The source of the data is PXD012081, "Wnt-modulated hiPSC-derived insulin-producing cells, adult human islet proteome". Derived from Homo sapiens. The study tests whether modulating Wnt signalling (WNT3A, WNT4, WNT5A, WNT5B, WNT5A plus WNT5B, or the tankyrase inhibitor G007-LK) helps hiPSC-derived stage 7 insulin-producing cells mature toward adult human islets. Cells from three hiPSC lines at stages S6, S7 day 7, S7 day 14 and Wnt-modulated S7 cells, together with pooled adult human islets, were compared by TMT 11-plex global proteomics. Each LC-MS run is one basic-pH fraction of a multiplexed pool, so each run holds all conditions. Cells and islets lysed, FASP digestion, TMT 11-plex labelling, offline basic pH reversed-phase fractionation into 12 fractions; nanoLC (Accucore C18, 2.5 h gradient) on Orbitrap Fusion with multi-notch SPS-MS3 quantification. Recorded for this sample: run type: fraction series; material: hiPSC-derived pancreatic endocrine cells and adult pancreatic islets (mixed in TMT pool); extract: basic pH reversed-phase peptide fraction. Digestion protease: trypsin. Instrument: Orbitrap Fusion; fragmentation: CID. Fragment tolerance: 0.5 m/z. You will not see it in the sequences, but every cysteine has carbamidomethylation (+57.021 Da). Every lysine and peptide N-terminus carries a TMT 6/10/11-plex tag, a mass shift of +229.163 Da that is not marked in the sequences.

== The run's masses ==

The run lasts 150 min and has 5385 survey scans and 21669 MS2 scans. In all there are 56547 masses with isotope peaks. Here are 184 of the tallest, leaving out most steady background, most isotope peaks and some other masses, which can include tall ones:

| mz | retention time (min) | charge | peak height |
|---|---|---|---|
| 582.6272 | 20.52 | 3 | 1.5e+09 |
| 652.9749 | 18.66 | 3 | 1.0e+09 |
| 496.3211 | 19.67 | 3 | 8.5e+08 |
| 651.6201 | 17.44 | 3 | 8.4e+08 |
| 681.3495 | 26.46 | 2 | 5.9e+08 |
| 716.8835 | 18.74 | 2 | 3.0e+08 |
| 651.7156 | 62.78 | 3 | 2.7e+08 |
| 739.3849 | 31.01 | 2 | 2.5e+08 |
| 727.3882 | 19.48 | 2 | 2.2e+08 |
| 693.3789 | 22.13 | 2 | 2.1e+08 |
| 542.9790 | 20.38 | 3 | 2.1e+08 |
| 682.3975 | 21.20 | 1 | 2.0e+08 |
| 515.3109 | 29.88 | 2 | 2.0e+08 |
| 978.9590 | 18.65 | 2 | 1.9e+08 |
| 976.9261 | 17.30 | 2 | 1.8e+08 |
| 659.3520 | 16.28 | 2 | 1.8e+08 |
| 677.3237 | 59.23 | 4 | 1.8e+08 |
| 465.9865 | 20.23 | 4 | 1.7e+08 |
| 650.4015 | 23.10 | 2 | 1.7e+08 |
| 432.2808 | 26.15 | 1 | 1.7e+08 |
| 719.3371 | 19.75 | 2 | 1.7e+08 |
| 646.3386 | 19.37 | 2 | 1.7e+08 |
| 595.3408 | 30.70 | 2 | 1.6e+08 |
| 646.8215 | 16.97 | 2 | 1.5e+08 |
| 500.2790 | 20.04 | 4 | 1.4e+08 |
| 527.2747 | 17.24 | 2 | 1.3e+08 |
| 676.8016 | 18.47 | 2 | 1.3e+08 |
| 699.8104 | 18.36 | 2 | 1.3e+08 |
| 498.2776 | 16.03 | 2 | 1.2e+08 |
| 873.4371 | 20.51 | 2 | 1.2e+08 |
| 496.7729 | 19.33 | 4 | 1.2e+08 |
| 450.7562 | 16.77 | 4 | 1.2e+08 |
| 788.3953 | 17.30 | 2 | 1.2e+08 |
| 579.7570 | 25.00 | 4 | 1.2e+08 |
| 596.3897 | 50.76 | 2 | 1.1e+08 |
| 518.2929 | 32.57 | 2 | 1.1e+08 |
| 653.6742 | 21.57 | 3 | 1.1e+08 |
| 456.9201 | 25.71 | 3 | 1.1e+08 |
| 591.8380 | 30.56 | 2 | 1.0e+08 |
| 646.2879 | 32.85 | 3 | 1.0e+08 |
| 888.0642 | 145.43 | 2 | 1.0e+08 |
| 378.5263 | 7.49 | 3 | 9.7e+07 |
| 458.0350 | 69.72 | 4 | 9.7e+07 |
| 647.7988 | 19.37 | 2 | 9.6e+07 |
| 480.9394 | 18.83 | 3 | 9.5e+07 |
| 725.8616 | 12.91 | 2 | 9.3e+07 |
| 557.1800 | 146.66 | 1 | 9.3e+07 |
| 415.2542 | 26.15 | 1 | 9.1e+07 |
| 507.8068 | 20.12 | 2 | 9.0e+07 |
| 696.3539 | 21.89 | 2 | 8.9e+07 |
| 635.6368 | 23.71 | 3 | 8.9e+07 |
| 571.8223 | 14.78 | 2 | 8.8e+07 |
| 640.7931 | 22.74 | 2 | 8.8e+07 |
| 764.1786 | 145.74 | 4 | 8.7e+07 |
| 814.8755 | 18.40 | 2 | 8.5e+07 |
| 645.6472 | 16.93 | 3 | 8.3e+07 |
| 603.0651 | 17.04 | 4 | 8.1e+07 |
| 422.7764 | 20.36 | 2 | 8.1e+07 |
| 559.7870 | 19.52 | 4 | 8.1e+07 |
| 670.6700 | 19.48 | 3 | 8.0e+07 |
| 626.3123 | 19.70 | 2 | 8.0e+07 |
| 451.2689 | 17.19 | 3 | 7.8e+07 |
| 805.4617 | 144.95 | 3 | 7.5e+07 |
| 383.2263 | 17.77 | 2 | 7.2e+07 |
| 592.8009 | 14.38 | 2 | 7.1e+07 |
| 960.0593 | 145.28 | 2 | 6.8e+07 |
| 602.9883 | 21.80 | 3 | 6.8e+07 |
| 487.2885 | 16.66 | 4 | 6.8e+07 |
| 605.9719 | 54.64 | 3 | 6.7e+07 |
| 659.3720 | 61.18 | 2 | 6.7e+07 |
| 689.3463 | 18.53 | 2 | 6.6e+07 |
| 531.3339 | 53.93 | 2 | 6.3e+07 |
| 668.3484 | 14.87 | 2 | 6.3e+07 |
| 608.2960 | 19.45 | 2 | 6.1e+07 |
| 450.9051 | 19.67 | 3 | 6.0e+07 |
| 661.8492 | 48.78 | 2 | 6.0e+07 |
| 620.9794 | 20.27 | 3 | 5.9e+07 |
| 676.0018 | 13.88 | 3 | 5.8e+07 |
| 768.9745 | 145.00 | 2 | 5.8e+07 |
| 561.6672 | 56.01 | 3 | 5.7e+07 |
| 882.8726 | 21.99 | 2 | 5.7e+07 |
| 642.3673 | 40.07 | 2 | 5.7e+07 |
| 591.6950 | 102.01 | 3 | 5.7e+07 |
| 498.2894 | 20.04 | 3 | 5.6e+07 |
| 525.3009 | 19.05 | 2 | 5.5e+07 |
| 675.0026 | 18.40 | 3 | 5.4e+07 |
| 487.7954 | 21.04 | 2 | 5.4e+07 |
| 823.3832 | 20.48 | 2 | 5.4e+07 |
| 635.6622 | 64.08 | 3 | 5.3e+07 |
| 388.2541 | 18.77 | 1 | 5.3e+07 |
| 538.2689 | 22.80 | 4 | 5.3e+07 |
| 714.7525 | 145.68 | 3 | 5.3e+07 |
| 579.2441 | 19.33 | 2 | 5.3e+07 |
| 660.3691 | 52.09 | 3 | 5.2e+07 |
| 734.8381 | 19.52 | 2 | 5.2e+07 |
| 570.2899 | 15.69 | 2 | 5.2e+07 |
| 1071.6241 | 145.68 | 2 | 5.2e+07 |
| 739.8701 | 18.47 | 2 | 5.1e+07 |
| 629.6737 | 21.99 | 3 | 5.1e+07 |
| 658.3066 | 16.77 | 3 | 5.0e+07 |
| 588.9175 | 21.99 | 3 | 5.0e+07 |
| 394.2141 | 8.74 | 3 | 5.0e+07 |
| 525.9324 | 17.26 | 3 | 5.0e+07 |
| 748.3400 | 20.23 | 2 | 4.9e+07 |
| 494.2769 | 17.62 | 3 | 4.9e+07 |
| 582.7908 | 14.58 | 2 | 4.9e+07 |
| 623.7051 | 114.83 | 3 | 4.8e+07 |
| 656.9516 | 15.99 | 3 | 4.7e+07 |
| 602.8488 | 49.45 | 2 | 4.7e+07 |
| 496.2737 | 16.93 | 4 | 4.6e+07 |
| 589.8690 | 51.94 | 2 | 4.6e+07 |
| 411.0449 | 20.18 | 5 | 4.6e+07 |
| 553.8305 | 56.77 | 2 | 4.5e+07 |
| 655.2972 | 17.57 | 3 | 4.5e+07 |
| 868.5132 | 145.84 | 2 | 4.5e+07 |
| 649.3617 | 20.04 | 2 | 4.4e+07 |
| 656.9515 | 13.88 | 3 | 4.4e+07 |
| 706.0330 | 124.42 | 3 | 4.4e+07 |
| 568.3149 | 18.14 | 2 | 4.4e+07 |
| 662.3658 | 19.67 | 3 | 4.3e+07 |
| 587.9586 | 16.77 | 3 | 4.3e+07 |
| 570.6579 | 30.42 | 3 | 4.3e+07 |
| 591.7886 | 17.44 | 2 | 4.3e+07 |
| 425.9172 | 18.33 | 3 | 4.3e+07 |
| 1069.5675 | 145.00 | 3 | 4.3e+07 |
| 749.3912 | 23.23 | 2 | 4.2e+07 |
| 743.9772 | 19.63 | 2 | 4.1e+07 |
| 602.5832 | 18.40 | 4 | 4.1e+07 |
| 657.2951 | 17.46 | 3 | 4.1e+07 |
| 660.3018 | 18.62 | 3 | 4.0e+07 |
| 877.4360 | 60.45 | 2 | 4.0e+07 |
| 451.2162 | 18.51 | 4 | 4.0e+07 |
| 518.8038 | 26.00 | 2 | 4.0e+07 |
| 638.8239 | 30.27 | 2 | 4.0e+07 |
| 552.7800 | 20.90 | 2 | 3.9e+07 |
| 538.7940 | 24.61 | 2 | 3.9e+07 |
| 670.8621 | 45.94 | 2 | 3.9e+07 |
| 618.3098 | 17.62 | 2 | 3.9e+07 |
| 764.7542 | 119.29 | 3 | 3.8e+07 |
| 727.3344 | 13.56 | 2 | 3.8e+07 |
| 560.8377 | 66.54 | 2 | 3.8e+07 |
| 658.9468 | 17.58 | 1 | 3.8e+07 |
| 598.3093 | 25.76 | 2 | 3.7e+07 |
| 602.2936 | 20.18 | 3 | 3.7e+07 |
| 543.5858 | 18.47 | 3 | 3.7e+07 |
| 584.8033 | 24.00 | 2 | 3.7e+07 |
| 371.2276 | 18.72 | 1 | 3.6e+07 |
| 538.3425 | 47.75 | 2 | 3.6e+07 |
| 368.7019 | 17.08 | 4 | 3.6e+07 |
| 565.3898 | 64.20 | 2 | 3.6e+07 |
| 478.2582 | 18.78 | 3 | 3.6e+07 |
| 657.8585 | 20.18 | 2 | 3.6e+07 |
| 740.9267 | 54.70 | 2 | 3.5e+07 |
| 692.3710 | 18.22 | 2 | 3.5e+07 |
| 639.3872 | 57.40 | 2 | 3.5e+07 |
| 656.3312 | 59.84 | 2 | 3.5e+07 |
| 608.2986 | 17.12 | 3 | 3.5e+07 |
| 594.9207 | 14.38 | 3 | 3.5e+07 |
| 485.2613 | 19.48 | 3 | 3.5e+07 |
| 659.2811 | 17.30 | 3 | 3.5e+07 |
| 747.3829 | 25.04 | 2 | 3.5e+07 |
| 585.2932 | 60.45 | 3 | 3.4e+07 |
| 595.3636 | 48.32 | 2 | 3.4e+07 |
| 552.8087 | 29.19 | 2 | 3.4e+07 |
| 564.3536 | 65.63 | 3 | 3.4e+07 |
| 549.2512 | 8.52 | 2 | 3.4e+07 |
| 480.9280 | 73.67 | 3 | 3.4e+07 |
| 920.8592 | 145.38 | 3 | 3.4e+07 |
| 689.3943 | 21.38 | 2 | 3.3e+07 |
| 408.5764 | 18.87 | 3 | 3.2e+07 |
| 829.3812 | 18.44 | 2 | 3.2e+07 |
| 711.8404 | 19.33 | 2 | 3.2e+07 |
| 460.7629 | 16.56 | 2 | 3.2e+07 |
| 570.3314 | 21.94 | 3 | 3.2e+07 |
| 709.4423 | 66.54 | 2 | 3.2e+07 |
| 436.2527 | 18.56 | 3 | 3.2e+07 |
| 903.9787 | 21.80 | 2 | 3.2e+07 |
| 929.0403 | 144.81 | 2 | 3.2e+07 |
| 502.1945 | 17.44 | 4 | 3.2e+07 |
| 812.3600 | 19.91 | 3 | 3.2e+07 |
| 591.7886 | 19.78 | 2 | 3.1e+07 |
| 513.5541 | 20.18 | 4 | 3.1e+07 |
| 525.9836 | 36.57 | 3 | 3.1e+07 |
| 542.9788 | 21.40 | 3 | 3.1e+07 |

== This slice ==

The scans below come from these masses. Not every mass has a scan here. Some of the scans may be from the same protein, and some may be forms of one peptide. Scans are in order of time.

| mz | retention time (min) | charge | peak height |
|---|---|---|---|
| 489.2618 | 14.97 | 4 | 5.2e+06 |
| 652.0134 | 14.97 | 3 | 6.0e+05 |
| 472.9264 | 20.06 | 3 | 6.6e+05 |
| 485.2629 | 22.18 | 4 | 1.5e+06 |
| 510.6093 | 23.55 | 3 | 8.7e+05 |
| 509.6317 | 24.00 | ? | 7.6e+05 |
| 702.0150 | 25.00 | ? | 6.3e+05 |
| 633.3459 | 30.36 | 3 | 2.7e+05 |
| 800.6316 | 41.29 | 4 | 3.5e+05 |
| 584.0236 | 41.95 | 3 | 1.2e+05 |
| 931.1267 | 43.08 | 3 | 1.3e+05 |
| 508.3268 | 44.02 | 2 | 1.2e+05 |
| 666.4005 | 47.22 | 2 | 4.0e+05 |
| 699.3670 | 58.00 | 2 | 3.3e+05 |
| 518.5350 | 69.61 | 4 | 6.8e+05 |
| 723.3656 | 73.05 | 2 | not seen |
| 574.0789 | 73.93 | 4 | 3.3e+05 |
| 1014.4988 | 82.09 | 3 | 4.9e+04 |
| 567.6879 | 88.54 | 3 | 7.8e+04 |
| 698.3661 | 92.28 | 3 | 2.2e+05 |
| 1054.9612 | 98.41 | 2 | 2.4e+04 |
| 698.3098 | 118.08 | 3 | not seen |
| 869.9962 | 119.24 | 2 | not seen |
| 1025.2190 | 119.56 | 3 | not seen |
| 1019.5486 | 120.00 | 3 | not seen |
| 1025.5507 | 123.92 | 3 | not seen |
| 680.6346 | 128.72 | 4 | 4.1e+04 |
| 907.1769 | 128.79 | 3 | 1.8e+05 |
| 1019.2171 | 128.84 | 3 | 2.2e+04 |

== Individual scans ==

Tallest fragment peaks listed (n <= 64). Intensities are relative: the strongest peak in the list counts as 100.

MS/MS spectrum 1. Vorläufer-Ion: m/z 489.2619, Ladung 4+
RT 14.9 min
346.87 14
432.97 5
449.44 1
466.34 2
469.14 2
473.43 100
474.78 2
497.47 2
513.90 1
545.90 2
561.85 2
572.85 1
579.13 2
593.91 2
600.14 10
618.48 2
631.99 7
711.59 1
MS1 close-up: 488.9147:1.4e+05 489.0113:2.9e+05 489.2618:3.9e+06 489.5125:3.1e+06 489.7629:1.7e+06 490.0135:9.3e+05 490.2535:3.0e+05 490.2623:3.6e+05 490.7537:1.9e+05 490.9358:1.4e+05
Plausible peptides:
1. RM[Oxidation]SVIEEGDCKR (high)
Protein: Glycogen phosphorylase, brain form (PYGB, P11216)
Marked peaks: y3++ (346.87) | y5++ (432.97) | y8++ (618.48) | b7++ (545.90) | b9++ (631.99)

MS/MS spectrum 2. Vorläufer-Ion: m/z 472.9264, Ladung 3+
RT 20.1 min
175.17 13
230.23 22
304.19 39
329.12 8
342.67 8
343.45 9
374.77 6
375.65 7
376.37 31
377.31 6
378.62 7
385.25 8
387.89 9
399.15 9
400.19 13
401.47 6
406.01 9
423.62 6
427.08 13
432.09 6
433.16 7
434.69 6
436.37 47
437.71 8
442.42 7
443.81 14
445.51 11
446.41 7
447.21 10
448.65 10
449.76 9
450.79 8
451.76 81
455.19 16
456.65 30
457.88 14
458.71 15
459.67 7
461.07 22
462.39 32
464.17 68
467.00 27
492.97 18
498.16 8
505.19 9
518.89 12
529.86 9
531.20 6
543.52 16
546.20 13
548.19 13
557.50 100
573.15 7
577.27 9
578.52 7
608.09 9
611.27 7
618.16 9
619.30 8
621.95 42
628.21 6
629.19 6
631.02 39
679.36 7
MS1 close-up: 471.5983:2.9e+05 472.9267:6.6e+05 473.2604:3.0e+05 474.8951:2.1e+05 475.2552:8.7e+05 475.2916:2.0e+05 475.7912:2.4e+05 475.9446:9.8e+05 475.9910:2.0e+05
Plausible peptides:
1. ERLQDLEER (high)
Protein: Pre-mRNA-splicing factor ATP-dependent RNA helicase DHX16 (DHX16, O60231)
Marked peaks: y1+ (175.17) | y2+ (304.19) | y3+ (433.16) | y4+ (546.20) | y7++ (451.76) | y8++ (529.86) | b5++ (436.37) | b6++ (492.97) | b7++ (557.50) | b8++ (621.95) | precursor-H2O+++ (467.00)

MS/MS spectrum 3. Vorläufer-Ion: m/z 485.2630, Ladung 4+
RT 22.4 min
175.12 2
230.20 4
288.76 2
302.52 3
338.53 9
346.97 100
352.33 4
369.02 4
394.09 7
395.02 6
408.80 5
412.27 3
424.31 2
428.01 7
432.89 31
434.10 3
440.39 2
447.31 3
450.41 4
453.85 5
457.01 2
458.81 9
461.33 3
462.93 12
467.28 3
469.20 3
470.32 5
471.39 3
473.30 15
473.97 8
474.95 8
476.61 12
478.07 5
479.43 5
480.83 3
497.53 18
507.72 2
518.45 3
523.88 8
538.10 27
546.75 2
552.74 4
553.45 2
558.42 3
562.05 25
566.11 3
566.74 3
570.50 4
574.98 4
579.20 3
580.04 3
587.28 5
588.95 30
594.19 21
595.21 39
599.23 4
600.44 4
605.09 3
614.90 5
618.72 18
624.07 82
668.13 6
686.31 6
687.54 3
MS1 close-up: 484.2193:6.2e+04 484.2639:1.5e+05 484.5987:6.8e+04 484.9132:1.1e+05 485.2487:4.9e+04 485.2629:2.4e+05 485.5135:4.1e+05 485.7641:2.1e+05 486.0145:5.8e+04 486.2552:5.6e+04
Compared with scan 1, the neutral mass is about 16.00 Da lighter. Recurring here: scan 1's y3++, y5++ and y8++. Shifted by that mass, divided by the ion's charge: scan 1's b7++ to 538.10, b9++ to 624.07.
Plausible peptides:
1. RMSVIEEGDCKR (high)
Protein: Glycogen phosphorylase, brain form (PYGB, P11216)
Marked peaks: y1+ (175.12) | y3++ (346.97) | y5++ (432.89) | y6++ (497.53) | y7++ (562.05) | y8++ (618.72) | b6++ (473.30) | b7++ (538.10) | b9++ (624.07) | b11+++ (588.95)

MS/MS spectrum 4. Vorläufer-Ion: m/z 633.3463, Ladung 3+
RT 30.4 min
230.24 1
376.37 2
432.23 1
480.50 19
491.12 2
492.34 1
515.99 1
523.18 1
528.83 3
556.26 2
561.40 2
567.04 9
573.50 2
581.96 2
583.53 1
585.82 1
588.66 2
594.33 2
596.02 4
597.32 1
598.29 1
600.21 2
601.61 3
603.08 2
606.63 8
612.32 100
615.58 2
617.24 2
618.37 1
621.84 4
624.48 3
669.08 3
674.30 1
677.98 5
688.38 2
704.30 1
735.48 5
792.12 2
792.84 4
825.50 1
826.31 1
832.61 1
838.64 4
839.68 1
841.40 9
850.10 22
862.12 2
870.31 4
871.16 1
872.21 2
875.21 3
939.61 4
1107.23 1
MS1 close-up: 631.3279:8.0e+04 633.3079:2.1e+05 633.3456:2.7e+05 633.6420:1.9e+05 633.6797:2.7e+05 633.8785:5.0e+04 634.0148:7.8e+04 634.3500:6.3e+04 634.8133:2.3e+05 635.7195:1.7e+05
Plausible peptides:
1. AKWDACANM[Oxidation]K (low)
Protein: Lysophospholipid acyltransferase 5 (LPCAT3, Q6P1A2), if the peptide is right
Marked peaks: y1+ (376.37) | y6+ (939.61) | b4++ (480.50) | b6++ (596.02) | b8++ (688.38)

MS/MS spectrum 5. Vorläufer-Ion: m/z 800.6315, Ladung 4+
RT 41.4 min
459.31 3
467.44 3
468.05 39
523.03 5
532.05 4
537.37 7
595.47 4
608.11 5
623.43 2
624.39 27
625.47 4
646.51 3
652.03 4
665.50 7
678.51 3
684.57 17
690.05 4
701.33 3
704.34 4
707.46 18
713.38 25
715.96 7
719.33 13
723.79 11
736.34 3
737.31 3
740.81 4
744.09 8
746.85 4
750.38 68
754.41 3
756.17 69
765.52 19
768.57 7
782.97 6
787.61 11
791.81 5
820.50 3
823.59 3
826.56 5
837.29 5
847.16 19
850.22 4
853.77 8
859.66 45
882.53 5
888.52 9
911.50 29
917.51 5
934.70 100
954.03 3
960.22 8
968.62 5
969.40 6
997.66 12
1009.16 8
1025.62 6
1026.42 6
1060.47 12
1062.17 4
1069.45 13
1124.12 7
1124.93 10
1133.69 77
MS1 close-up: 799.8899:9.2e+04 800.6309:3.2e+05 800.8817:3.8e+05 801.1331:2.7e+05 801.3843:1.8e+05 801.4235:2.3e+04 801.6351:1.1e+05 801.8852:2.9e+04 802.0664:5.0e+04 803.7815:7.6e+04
Plausible peptides:
1. EHANDQQHIQVYEN[Deamidated]GGSQPNVSSQFR (fairly high)
Protein: Testis-expressed protein 10 (TEX10, Q9NXF1)
Marked peaks: y4+ (537.37) | y5+ (624.39) | y6+ (723.79) | y8+ (934.70) | y8++ (468.05) | y13++ (690.05) | b11++ (765.52) | b12++ (847.16) | b13++ (911.50) | b16+++ (684.57) | b17++ (1069.45) | b18++ (1133.69) | b18+++ (756.17) | b21+++ (859.66) | b18-H2O++ (1124.93) | y5+ iso1 (625.47)

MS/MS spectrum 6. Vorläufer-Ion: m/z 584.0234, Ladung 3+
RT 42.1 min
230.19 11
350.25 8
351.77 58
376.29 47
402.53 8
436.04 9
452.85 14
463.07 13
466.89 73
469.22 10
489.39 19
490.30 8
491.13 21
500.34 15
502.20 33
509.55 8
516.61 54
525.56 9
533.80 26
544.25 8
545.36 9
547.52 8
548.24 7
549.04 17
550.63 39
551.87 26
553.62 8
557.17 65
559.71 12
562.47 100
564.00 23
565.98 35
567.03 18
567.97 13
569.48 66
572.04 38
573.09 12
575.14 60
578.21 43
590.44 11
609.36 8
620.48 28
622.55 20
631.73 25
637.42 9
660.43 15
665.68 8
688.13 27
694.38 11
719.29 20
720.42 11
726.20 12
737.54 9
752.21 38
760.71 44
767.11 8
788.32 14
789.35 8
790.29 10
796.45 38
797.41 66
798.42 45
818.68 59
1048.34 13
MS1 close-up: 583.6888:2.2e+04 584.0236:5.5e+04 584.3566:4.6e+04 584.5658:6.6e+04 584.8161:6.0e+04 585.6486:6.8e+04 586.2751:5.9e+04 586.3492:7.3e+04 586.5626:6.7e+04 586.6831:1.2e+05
Plausible peptides:
1. KDTEVETLK (high)
Protein: Protein zwilch homolog (ZWILCH, Q9H900)
Marked peaks: y1+ (376.29) | y2+ (489.39) | y3+ (590.44) | y4+ (719.29) | y5+ (818.68) | b2++ (351.77) | b3++ (402.53) | b4++ (466.89) | b5++ (516.61) | b7++ (631.73) | b8++ (688.13) | b6-H2O++ (572.04) | b7-H2O++ (622.55) | precursor-H2O+++ (578.21) | y2+ iso1 (490.30) | y4+ iso1 (720.42)

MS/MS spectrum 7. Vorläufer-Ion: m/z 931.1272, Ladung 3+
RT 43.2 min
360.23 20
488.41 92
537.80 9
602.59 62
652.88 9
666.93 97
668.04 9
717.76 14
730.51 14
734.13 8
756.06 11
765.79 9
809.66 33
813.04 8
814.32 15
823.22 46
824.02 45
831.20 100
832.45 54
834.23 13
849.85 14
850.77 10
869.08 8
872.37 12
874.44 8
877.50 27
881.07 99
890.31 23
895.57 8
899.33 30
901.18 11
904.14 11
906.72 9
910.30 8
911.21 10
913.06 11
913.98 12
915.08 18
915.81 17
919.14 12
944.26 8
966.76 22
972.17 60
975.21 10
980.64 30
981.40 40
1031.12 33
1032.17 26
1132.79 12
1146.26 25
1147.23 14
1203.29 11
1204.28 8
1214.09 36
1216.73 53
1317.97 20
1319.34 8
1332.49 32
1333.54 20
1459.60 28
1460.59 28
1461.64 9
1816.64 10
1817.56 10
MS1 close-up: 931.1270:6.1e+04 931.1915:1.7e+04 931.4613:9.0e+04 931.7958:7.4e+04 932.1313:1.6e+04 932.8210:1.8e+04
Plausible peptides:
1. SKEGDVEEPTDDSLPTTGDAGGR (high)
Protein: General transcription factor 3C polypeptide 4 (GTF3C4, Q9UKN8)
Marked peaks: y4+ (360.23) | y8+ (734.13) | y9+ (831.20) | y10+ (944.26) | y11+ (1031.12) | y12+ (1146.26) | y15+ (1459.60) | y15++ (730.51) | y18+ (1816.64) | y19++ (966.76) | b5+ (975.21) | b5++ (488.41) | b6++ (537.80) | b7+ (1203.29) | b7++ (602.59) | b8+ (1332.49) | b8++ (666.93) | b10++ (765.79) | b11++ (823.22) | b12++ (881.07) | b14++ (981.40) | b19++ (1216.73) | b11-H2O++ or y9-NH3+ (814.32) | b12-NH3++ or b12-H2O++ (872.37) | b13-NH3++ or b13-H2O++ (915.81) | y11+ iso1 (1032.17) | y12+ iso1 (1147.23) | b7+ iso1 (1204.28) | b8+ iso1 (1333.54) | y15+ iso1 (1460.59) | y18+ iso1 (1817.56)

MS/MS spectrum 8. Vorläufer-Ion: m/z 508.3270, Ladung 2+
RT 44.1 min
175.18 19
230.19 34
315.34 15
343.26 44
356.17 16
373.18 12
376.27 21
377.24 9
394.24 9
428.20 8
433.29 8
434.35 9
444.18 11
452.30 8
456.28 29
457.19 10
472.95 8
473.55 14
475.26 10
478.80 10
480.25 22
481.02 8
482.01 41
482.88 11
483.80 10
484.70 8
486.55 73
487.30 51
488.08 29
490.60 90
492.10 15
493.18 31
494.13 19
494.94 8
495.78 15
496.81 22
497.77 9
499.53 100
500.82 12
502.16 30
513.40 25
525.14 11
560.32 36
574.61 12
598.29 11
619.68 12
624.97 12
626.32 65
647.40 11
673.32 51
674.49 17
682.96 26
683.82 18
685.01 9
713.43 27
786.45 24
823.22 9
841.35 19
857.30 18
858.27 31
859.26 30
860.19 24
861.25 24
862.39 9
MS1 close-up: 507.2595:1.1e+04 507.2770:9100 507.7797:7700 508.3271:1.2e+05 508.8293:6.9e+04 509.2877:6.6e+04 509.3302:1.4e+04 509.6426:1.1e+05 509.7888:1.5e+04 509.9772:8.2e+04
Plausible peptides:
1. LIGISQR (medium)
2. LLGLGSAR (very low)
Protein: Translation initiation factor eIF2 assembly protein (CDC123, O75794), if the peptide is right
Marked peaks under the best match: y1+ (175.18) | y5+ (560.32) | y6+ (673.32) | b1+ (343.26) | b2+ (456.28) | b3+ (513.40) | b4+ (626.32) | b5+ (713.43) | y3-NH3+ (373.18) | a2+ (428.20) | precursor-H2O++ (499.53) | b2+ iso1 (457.19) | y6+ iso1 (674.49)

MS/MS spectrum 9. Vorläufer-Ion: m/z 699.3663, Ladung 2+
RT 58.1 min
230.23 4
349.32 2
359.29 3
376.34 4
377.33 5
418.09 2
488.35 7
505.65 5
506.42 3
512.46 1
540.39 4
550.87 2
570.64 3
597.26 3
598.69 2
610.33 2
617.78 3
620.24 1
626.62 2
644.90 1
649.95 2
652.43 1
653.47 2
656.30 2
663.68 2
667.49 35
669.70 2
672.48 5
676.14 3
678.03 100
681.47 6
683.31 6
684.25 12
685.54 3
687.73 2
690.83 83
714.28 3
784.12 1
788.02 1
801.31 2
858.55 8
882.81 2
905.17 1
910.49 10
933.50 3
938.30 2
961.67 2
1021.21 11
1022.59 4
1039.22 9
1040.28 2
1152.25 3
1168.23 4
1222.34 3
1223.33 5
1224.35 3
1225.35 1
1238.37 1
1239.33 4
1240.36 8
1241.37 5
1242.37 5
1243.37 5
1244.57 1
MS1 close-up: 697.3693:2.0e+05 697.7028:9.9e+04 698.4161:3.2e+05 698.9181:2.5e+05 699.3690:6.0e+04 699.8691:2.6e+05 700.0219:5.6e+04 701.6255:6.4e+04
Plausible peptides:
1. FYGSPEELAR (high)
Protein: Diamine oxidase [copper-containing] (AOC1, P19801)
Marked peaks: y3+ (359.29) | y4+ (488.35) | y6+ (714.28) | y8+ (858.55) | b1+ (377.33) | b2+ (540.39) | b3+ (597.26) | b4+ (684.25) | b6+ (910.49) | b7+ (1039.22) | a1+ (349.32) | a4+ (656.30) | y9+ or b7-H2O+ (1021.21) | precursor-H2O++ (690.83) | b7+ iso1 (1040.28)

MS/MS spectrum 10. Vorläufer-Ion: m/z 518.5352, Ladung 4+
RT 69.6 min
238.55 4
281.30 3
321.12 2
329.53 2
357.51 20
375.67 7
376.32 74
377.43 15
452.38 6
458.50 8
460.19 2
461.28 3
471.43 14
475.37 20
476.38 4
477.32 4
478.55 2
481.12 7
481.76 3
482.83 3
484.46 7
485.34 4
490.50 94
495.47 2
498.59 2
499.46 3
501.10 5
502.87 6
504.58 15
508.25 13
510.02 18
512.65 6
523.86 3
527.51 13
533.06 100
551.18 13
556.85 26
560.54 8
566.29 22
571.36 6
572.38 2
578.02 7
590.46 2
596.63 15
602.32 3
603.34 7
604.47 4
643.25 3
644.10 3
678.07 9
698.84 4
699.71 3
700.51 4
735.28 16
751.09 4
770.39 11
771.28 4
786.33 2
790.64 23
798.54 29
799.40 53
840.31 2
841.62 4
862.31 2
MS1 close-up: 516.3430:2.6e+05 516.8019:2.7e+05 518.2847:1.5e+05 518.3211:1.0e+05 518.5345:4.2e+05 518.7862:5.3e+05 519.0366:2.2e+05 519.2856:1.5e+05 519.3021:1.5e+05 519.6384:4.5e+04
Plausible peptides:
1. DLLSQMHHYNAGVK (high)
Protein: Testis-expressed protein 10 (TEX10, Q9NXF1)
Marked peaks: y1+ (376.32) | y2+ (475.37) | y4+ (603.34) | y8++ (578.02) | y11++ (751.09) | b3+ (571.36) | b8++ (596.63) | b9++ (678.07) | b10++ (735.28) | b10+++ (490.50) | b11++ (770.39) | b12+++ (533.06) | b13+++ (566.29) | y1+ iso1 (377.43) | y2+ iso1 (476.38) | b3+ iso1 (572.38) | y4+ iso1 (604.47)

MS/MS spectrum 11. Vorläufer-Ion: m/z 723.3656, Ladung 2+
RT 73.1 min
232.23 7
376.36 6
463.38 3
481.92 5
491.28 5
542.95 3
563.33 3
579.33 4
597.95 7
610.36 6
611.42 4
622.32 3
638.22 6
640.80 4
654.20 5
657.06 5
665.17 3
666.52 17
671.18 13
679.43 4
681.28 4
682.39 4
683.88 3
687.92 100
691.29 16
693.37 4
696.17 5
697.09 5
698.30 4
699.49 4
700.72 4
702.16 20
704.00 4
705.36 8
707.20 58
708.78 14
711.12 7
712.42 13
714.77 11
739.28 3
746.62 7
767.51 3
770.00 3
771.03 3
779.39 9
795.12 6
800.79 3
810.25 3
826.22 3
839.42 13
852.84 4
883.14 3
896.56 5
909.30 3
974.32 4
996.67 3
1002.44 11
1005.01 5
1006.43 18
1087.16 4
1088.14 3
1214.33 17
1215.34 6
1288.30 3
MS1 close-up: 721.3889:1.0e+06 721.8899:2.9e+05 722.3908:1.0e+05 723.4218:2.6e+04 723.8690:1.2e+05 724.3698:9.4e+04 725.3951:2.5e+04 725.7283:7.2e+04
Plausible peptides:
1. EGFYLYPDGR (fairly high)
Protein: E3 ubiquitin-protein ligase CBL-B (CBLB, Q13191)
Marked peaks: y2+ (232.23) | b3+ (563.33) | b5+ (839.42) | b6+ (1002.44) | b8+ (1214.33) | b8+ iso1 (1215.34)

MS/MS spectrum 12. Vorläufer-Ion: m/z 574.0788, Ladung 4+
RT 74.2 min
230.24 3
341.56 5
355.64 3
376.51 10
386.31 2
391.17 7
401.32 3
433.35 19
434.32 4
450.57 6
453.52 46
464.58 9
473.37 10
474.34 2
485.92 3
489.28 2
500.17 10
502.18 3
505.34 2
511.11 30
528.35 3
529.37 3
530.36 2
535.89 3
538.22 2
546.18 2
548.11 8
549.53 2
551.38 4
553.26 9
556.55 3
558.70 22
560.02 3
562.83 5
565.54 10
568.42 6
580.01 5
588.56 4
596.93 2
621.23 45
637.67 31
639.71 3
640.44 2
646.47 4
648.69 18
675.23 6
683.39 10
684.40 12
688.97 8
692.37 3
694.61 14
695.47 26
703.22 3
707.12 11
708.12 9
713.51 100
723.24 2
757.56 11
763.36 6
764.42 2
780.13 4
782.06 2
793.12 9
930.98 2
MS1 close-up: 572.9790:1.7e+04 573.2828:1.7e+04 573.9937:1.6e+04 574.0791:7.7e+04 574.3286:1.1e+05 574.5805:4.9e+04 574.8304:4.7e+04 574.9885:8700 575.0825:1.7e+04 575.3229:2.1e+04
Plausible peptides:
1. RPLLAFACDDKDGK (high)
Protein: THO complex subunit 3 (THOC3, Q96J01)
Marked peaks: y1+ (376.51) | y2+ (433.35) | y4++ (453.52) | y5++ (511.11) | y7++ (648.69) | y9++ (757.56) | y10++ (793.12) | b1+ (386.31) | b6++ (464.58) | b7++ (500.17) | b8++ (580.01) | b9++ (637.67) | b12+++ (621.23) | y2+ iso1 (434.32)

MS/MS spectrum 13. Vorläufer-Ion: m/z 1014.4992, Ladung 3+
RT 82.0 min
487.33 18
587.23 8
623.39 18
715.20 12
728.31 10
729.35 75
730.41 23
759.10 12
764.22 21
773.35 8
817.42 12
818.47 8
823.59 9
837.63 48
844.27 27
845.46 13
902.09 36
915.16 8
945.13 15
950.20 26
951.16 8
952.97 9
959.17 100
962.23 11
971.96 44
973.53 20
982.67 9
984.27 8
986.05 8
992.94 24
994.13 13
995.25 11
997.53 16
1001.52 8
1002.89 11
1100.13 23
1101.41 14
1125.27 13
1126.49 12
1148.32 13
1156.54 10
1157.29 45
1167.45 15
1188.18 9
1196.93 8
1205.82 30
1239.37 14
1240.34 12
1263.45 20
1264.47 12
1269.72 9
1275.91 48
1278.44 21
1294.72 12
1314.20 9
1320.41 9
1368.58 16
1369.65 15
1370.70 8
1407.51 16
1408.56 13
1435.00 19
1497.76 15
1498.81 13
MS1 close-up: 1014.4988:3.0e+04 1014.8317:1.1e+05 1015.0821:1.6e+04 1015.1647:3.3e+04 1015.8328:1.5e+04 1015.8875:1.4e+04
Plausible peptides:
1. ANTAQEQQYGSHEENLPADLEALQR (high)
Protein: Gap junction gamma-1 protein (GJC1, P36383)
Marked peaks: y6+ (729.35) | y8+ (915.16) | y12+ (1368.58) | y13+ (1497.76) | y17++ (971.96) | y23++ (1314.20) | b4+ (587.23) | b5+ (715.20) | b10+ (1320.41) | b11+ (1407.51) | b13++ (837.63) | b14++ (902.09) | b15++ (959.17) | b19++ (1157.29) | b21++ (1278.44) | y7+ or b6+ (844.27) | b9+ or y22++ (1263.45) | y6+ iso1 (730.41) | y12+ iso1 (1369.65) | b11+ iso1 (1408.56) | y13+ iso1 (1498.81)

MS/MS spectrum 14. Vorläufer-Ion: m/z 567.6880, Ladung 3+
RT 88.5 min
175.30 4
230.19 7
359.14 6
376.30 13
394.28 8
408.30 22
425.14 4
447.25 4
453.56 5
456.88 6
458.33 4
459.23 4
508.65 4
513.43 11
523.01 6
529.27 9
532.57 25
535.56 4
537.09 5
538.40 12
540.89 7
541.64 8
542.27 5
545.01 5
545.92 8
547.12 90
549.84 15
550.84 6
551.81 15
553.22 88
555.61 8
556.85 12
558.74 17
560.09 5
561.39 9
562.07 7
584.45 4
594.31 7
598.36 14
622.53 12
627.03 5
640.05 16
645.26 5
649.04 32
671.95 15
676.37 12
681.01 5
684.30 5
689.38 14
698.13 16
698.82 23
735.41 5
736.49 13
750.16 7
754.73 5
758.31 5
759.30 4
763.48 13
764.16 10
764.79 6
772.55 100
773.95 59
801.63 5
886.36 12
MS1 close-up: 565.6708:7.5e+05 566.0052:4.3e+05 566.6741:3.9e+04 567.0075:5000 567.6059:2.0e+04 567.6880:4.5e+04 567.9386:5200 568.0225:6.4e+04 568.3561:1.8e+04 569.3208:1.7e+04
Plausible peptides:
1. EVKPLGLTVMR (high)
Protein: Phytanoyl-CoA dioxygenase, peroxisomal (PHYH, O14832)
Marked peaks: y1+ (175.30) | y6+ (676.37) | y8+ (886.36) | y9++ (622.53) | y10++ (671.95) | b1+ (359.14) | b2+ (458.33) | b3++ (408.30) | b5++ (513.43) | b7++ (598.36) | b8++ (649.04) | b9++ (698.82) | b10++ (764.16) | b8-H2O++ (640.05)

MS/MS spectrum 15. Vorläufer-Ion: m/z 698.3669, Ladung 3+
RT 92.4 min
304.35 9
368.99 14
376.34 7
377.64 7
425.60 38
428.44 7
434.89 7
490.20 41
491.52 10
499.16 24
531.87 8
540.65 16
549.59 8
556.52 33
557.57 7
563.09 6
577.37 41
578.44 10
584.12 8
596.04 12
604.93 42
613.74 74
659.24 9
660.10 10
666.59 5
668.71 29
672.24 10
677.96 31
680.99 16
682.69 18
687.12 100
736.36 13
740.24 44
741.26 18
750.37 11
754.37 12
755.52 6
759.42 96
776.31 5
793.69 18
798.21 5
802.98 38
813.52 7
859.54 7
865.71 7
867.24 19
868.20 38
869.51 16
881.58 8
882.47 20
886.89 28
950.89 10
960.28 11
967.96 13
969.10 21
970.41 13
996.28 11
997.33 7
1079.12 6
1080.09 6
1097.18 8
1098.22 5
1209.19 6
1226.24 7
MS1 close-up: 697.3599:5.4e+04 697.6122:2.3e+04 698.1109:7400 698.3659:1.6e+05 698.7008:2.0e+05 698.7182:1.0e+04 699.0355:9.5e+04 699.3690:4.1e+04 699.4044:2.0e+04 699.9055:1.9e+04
Plausible peptides:
1. VVQPTLEQTQYSWER (high)
Protein: Diamine oxidase [copper-containing] (AOC1, P19801)
Marked peaks: y3+ (490.20) | y4+ (577.37) | y5+ (740.24) | y6+ (868.20) | y8++ (549.59) | b2+ (428.44) | b3+ (556.52) | b5+ (754.37) | b7++ (499.16) | b8++ (563.09) | b14++ (960.28) | b5-H2O+ (736.36) | b14-H2O++ (950.89) | y9++ or b9++ (613.74) | b3+ iso1 (557.57) | y4+ iso1 (578.44) | y5+ iso1 (741.26) | b5+ iso1 (755.52)

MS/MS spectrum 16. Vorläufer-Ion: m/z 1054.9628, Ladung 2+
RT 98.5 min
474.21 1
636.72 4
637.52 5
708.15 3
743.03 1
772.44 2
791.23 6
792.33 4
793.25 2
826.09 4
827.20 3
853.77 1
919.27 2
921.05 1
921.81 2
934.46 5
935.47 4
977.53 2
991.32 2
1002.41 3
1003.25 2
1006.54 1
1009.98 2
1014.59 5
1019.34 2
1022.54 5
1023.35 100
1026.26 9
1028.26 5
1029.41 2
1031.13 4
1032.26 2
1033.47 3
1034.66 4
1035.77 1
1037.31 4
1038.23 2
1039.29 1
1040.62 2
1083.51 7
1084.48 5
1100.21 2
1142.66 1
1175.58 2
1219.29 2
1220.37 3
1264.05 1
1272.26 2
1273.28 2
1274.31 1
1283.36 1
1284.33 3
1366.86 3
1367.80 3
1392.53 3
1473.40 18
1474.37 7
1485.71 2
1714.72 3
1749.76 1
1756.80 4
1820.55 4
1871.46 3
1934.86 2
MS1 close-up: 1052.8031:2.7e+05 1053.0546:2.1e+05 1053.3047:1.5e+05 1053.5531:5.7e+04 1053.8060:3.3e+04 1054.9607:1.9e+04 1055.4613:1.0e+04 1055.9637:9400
Plausible peptides:
1. GLCNFLM[Oxidation]SDEEYDDR (fairly high)
Protein: General transcription factor 3C polypeptide 4 (GTF3C4, Q9UKN8)
Marked peaks: y6+ (826.09) | y8+ (1028.26) | b6+ (934.46) | b14+ (1934.86) | b6+ iso1 (935.47) | y8+ iso1 (1029.41)

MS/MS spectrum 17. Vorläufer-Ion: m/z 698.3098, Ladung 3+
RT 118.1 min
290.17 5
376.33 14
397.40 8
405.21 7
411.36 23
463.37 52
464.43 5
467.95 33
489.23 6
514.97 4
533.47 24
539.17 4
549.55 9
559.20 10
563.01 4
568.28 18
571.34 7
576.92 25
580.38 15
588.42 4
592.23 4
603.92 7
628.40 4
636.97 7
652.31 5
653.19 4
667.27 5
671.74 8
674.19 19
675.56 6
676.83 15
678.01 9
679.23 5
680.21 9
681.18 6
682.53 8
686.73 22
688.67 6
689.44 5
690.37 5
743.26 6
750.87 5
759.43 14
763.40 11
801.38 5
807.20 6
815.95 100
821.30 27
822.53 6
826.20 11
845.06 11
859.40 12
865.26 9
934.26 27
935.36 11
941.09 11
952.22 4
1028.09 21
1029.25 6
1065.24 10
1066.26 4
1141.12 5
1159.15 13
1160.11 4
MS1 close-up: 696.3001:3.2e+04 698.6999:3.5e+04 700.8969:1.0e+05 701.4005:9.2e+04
Relative to scan 16, the neutral mass is about 16.00 Da lighter. Shared peaks include that scan's b6+, y6+ and y8+.
Plausible peptides:
1. GLCNFLMSDEEYDDR (high)
Protein: General transcription factor 3C polypeptide 4 (GTF3C4, Q9UKN8)
Marked peaks: y6+ (826.20) | y7+ (941.09) | y8+ (1028.09) | y9+ (1159.15) | y9++ (580.38) | b4+ (674.19) | b5+ (821.30) | b6+ (934.26) | b6++ (467.95) | b7+ (1065.24) | b7++ (533.47) | b8++ (576.92) | b11++ (763.40) | b12++ (845.06) | b6+ iso1 (935.36) | y8+ iso1 (1029.25) | b7+ iso1 (1066.26) | y9+ iso1 (1160.11)

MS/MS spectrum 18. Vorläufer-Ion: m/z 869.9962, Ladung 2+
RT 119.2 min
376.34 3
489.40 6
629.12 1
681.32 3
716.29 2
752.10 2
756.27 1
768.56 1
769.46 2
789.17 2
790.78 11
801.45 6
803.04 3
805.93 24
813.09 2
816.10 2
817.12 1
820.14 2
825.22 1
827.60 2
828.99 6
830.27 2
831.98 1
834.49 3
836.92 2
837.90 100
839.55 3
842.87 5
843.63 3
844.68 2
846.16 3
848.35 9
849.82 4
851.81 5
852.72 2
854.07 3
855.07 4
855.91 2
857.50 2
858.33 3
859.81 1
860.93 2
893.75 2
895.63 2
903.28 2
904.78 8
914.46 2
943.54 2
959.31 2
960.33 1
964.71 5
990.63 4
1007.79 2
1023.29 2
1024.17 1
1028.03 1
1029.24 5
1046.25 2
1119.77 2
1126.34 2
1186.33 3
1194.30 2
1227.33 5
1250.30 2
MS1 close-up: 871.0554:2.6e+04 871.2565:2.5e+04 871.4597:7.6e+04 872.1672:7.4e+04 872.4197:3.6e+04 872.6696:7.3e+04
Plausible peptides:
1. LM[Oxidation]LISM[Oxidation]ANDLK (fairly high)
Protein: Dehydrogenase/reductase SDR family member 7 (DHRS7, Q9Y394)
Marked peaks: y1+ (376.34) | y2+ (489.40)

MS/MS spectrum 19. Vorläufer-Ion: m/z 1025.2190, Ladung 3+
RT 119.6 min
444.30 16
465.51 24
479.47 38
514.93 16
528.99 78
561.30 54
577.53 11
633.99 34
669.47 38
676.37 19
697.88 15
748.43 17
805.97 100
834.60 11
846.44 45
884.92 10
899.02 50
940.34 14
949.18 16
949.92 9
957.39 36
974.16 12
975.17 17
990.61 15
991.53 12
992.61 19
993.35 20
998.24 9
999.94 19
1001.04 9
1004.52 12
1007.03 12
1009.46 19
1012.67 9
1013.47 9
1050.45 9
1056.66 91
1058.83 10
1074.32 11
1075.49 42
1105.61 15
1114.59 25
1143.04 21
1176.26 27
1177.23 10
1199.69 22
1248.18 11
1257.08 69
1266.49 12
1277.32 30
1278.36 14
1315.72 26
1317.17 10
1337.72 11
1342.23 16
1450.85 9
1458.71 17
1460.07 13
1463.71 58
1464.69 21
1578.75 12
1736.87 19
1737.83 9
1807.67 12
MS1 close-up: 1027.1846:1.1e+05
Plausible peptides:
1. VDKGVVPLAGTDGETTTQGLDGLSER (high)
Protein: Fructose-bisphosphate aldolase C (ALDOC, P09972)
Marked peaks: y5+ (561.30) | y6+ (676.37) | y8+ (846.44) | y10+ (1075.49) | y14+ (1463.71) | y15+ (1578.75) | y17+ (1736.87) | y18+ (1807.67) | y20++ (1009.46) | y24++ (1315.72) | b2+ (444.30) | b5++ (479.47) | b6+ (1056.66) | b6++ (528.99) | b7++ (577.53) | b8++ (633.99) | b9+ (1337.72) | b9++ (669.47) | b10++ (697.88) | b11++ (748.43) | b12++ (805.97) | b13++ (834.60) | b14++ (899.02) | b15++ (949.92) | b16++ (999.94) | b18++ (1114.59) | b19++ (1143.04) | b20++ (1199.69) | b21++ (1257.08) | b23++ (1342.23) | b18-H2O++ (1105.61) | b21-H2O++ (1248.18) | y14+ iso1 (1464.69) | y17+ iso1 (1737.83)

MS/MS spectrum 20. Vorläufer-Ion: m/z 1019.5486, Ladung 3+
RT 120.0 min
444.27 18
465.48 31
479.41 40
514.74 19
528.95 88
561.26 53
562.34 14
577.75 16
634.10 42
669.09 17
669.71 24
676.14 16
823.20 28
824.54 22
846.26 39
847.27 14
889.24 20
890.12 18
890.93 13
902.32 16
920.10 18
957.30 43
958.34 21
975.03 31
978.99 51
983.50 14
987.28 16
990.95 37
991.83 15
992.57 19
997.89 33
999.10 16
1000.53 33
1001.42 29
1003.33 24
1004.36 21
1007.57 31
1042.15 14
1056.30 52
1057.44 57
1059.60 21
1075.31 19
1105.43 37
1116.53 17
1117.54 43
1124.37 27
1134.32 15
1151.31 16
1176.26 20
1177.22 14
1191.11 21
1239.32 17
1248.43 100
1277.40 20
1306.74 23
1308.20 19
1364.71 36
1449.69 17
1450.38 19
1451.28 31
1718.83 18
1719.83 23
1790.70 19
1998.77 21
Plausible peptides: none found

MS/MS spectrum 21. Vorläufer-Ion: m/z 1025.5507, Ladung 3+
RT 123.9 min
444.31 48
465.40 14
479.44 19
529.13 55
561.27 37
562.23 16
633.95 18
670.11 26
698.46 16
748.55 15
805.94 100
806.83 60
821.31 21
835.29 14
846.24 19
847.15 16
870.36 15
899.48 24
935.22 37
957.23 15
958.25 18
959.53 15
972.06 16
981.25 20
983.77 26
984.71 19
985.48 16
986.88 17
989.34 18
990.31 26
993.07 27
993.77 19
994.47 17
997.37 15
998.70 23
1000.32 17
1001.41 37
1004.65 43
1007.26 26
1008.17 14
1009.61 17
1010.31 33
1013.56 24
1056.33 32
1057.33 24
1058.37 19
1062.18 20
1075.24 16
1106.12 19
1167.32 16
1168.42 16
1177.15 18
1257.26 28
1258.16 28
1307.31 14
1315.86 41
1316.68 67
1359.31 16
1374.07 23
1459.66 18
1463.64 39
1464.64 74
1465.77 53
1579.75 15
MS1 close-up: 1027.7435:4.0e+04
Plausible peptides:
1. VDKGVVPLAGTDGETTTQGLDGLSER at M+1 (medium)
2. VDKGVVPLAGTDGETTTQ[Deamidated]GLDGLSER (very low)
Protein: Fructose-bisphosphate aldolase C (ALDOC, P09972)
Marked peaks under the best match: y5+ (561.27) | y8+ (846.24) | y14+ (1463.64) | y20++ (1009.61) | y24++ (1315.86) | b2+ (444.31) | b5++ (479.44) | b6++ (529.13) | b8++ (633.95) | b11++ (748.55) | b12++ (805.94) | b14++ (899.48) | b16++ (1000.32) | b21++ (1257.26) | y5+ iso1 (562.23)

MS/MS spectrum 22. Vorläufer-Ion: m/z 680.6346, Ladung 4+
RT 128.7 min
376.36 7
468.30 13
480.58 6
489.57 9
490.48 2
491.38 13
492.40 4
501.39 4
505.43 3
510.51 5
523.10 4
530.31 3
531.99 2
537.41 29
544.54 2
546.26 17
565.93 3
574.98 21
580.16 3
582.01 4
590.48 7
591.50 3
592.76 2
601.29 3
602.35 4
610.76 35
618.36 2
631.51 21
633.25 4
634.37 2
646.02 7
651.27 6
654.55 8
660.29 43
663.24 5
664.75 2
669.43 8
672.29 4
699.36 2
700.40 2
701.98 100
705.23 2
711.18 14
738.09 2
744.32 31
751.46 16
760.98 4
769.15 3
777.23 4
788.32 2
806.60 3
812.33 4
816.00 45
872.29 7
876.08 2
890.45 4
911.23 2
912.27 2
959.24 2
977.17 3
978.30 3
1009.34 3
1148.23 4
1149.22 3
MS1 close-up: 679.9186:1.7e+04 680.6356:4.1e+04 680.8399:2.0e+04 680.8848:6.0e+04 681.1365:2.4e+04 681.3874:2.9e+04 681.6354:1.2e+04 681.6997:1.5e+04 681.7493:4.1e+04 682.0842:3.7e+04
Plausible peptides:
1. FGAQQDTIEVPEKDLVDK (fairly high)
Protein: DNA replication licensing factor MCM2 (MCM2, P49736)
Marked peaks: y1+ (376.36) | y2+ (491.38) | y3+ (590.48) | y11++ (872.29) | b3+ (505.43) | b7++ (489.57) | b9++ (610.76) | b10++ (660.29) | b14++ (1009.34) | y2+ iso1 (492.40) | y3+ iso1 (591.50)

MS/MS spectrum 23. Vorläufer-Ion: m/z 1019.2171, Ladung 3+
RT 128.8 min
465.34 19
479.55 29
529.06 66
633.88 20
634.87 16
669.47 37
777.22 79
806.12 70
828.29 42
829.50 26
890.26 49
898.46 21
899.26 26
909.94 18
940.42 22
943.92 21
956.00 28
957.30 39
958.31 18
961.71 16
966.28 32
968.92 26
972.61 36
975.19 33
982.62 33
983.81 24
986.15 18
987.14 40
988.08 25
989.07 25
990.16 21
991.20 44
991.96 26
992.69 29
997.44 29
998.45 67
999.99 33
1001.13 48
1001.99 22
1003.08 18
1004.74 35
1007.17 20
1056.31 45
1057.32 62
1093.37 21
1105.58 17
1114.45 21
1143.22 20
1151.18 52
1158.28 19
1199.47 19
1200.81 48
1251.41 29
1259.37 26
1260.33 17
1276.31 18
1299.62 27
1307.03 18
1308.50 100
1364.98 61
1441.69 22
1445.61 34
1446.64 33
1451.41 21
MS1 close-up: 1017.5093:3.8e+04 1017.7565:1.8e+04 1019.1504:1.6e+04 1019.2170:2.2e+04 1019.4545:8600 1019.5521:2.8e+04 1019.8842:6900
Plausible peptides:
1. VDKGVVPLAGTDGETTTQGLD[Dehydrated]GLSER (very low)
2. VDKGVVPLAGTDGETTTQGLDGLS[Dehydrated]ER (very low)
3. VDKGVVPLAGTDGET[Dehydrated]TTQGLDGLSER (very low)
4. VDKGVVPLAGTDGETT[Dehydrated]TQGLDGLSER (very low)
Protein: Fructose-bisphosphate aldolase C (ALDOC, P09972), if the peptide is right
Marked peaks under the best match: y8+ (828.29) | y10+ (1057.32) | y11+ (1158.28) | y12+ (1259.37) | y14+ (1445.61) | y24++ (1307.03) | y25+++ (909.94) | b5+ (957.30) | b8++ (633.88) | b9++ (669.47) | b12++ (806.12) | b14++ (899.26) | b16++ (999.99) | b18++ (1114.45) | b19++ (1143.22) | b20++ (1199.47) | b25++ (1441.69) | b18-H2O++ (1105.58) | y10++ or b6++ (529.06) | b5-NH3+ or b15-H2O++ (940.42) | b5+ iso1 (958.31) | y12+ iso1 (1260.33) | y14+ iso1 (1446.64)

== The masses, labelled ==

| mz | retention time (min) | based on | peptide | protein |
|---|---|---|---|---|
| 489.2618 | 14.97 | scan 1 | RM[Oxidation]SVIEEGDCKR | PYGB |
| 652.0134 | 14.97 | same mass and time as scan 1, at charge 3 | RM[Oxidation]SVIEEGDCKR | PYGB |
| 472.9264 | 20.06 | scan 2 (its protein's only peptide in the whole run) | ERLQDLEER | DHX16 (rests on one peptide) |
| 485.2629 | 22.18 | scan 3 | RMSVIEEGDCKR | PYGB |
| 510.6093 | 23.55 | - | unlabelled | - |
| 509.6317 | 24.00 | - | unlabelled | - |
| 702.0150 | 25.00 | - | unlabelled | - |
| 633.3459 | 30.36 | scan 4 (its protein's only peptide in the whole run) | AKWDACANM[Oxidation]K (uncertain) | LPCAT3, if the peptide is right (rests on one peptide) |
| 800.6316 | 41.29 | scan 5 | EHANDQQHIQVYEN[Deamidated]GGSQPNVSSQFR | TEX10 |
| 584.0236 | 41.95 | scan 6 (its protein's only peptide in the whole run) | KDTEVETLK | ZWILCH (rests on one peptide) |
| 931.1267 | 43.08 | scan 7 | SKEGDVEEPTDDSLPTTGDAGGR | GTF3C4 |
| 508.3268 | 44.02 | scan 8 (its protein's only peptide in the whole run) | LIGISQR (uncertain) | CDC123, if the peptide is right (rests on one peptide) |
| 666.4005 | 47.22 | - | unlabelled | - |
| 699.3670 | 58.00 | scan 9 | FYGSPEELAR | AOC1 |
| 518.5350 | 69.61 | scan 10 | DLLSQMHHYNAGVK | TEX10 |
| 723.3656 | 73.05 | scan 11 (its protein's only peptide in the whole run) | EGFYLYPDGR | CBLB (rests on one peptide) |
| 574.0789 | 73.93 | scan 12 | RPLLAFACDDKDGK | THOC3 |
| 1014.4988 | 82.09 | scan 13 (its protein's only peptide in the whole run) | ANTAQEQQYGSHEENLPADLEALQR | GJC1 (rests on one peptide) |
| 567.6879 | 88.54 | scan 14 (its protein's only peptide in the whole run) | EVKPLGLTVMR | PHYH (rests on one peptide) |
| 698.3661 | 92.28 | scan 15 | VVQPTLEQTQYSWER | AOC1 |
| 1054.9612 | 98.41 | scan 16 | GLCNFLM[Oxidation]SDEEYDDR | GTF3C4 |
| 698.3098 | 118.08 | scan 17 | GLCNFLMSDEEYDDR | GTF3C4 |
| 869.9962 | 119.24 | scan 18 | LM[Oxidation]LISM[Oxidation]ANDLK | DHRS7 |
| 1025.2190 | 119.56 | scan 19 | VDKGVVPLAGTDGETTTQGLDGLSER | ALDOC |
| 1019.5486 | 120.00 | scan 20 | unlabelled | - |
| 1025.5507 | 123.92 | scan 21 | VDKGVVPLAGTDGETTTQGLDGLSER at M+1 (uncertain) | ALDOC |
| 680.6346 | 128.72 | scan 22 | FGAQQDTIEVPEKDLVDK | MCM2 |
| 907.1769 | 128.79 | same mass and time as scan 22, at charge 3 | FGAQQDTIEVPEKDLVDK | MCM2 |
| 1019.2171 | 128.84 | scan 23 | VDKGVVPLAGTDGETTTQGLD[Dehydrated]GLSER (only a guess) | ALDOC, if the peptide is right |

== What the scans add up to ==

- Scans 5 and 10: 2 peptides of Testis-expressed protein 10 (TEX10, Q9NXF1). These scans cover residues 61-74 and 271-296 of its 929 residues.
- Scans 7, 16 and 17: 2 peptides of General transcription factor 3C polypeptide 4 (GTF3C4, Q9UKN8). These scans cover residues 640-662 and 711-725 of its 822 residues.
- Scans 9 and 15: 2 peptides of Diamine oxidase [copper-containing] (AOC1, P19801). These scans cover residues 242-251 and 549-563 of its 751 residues.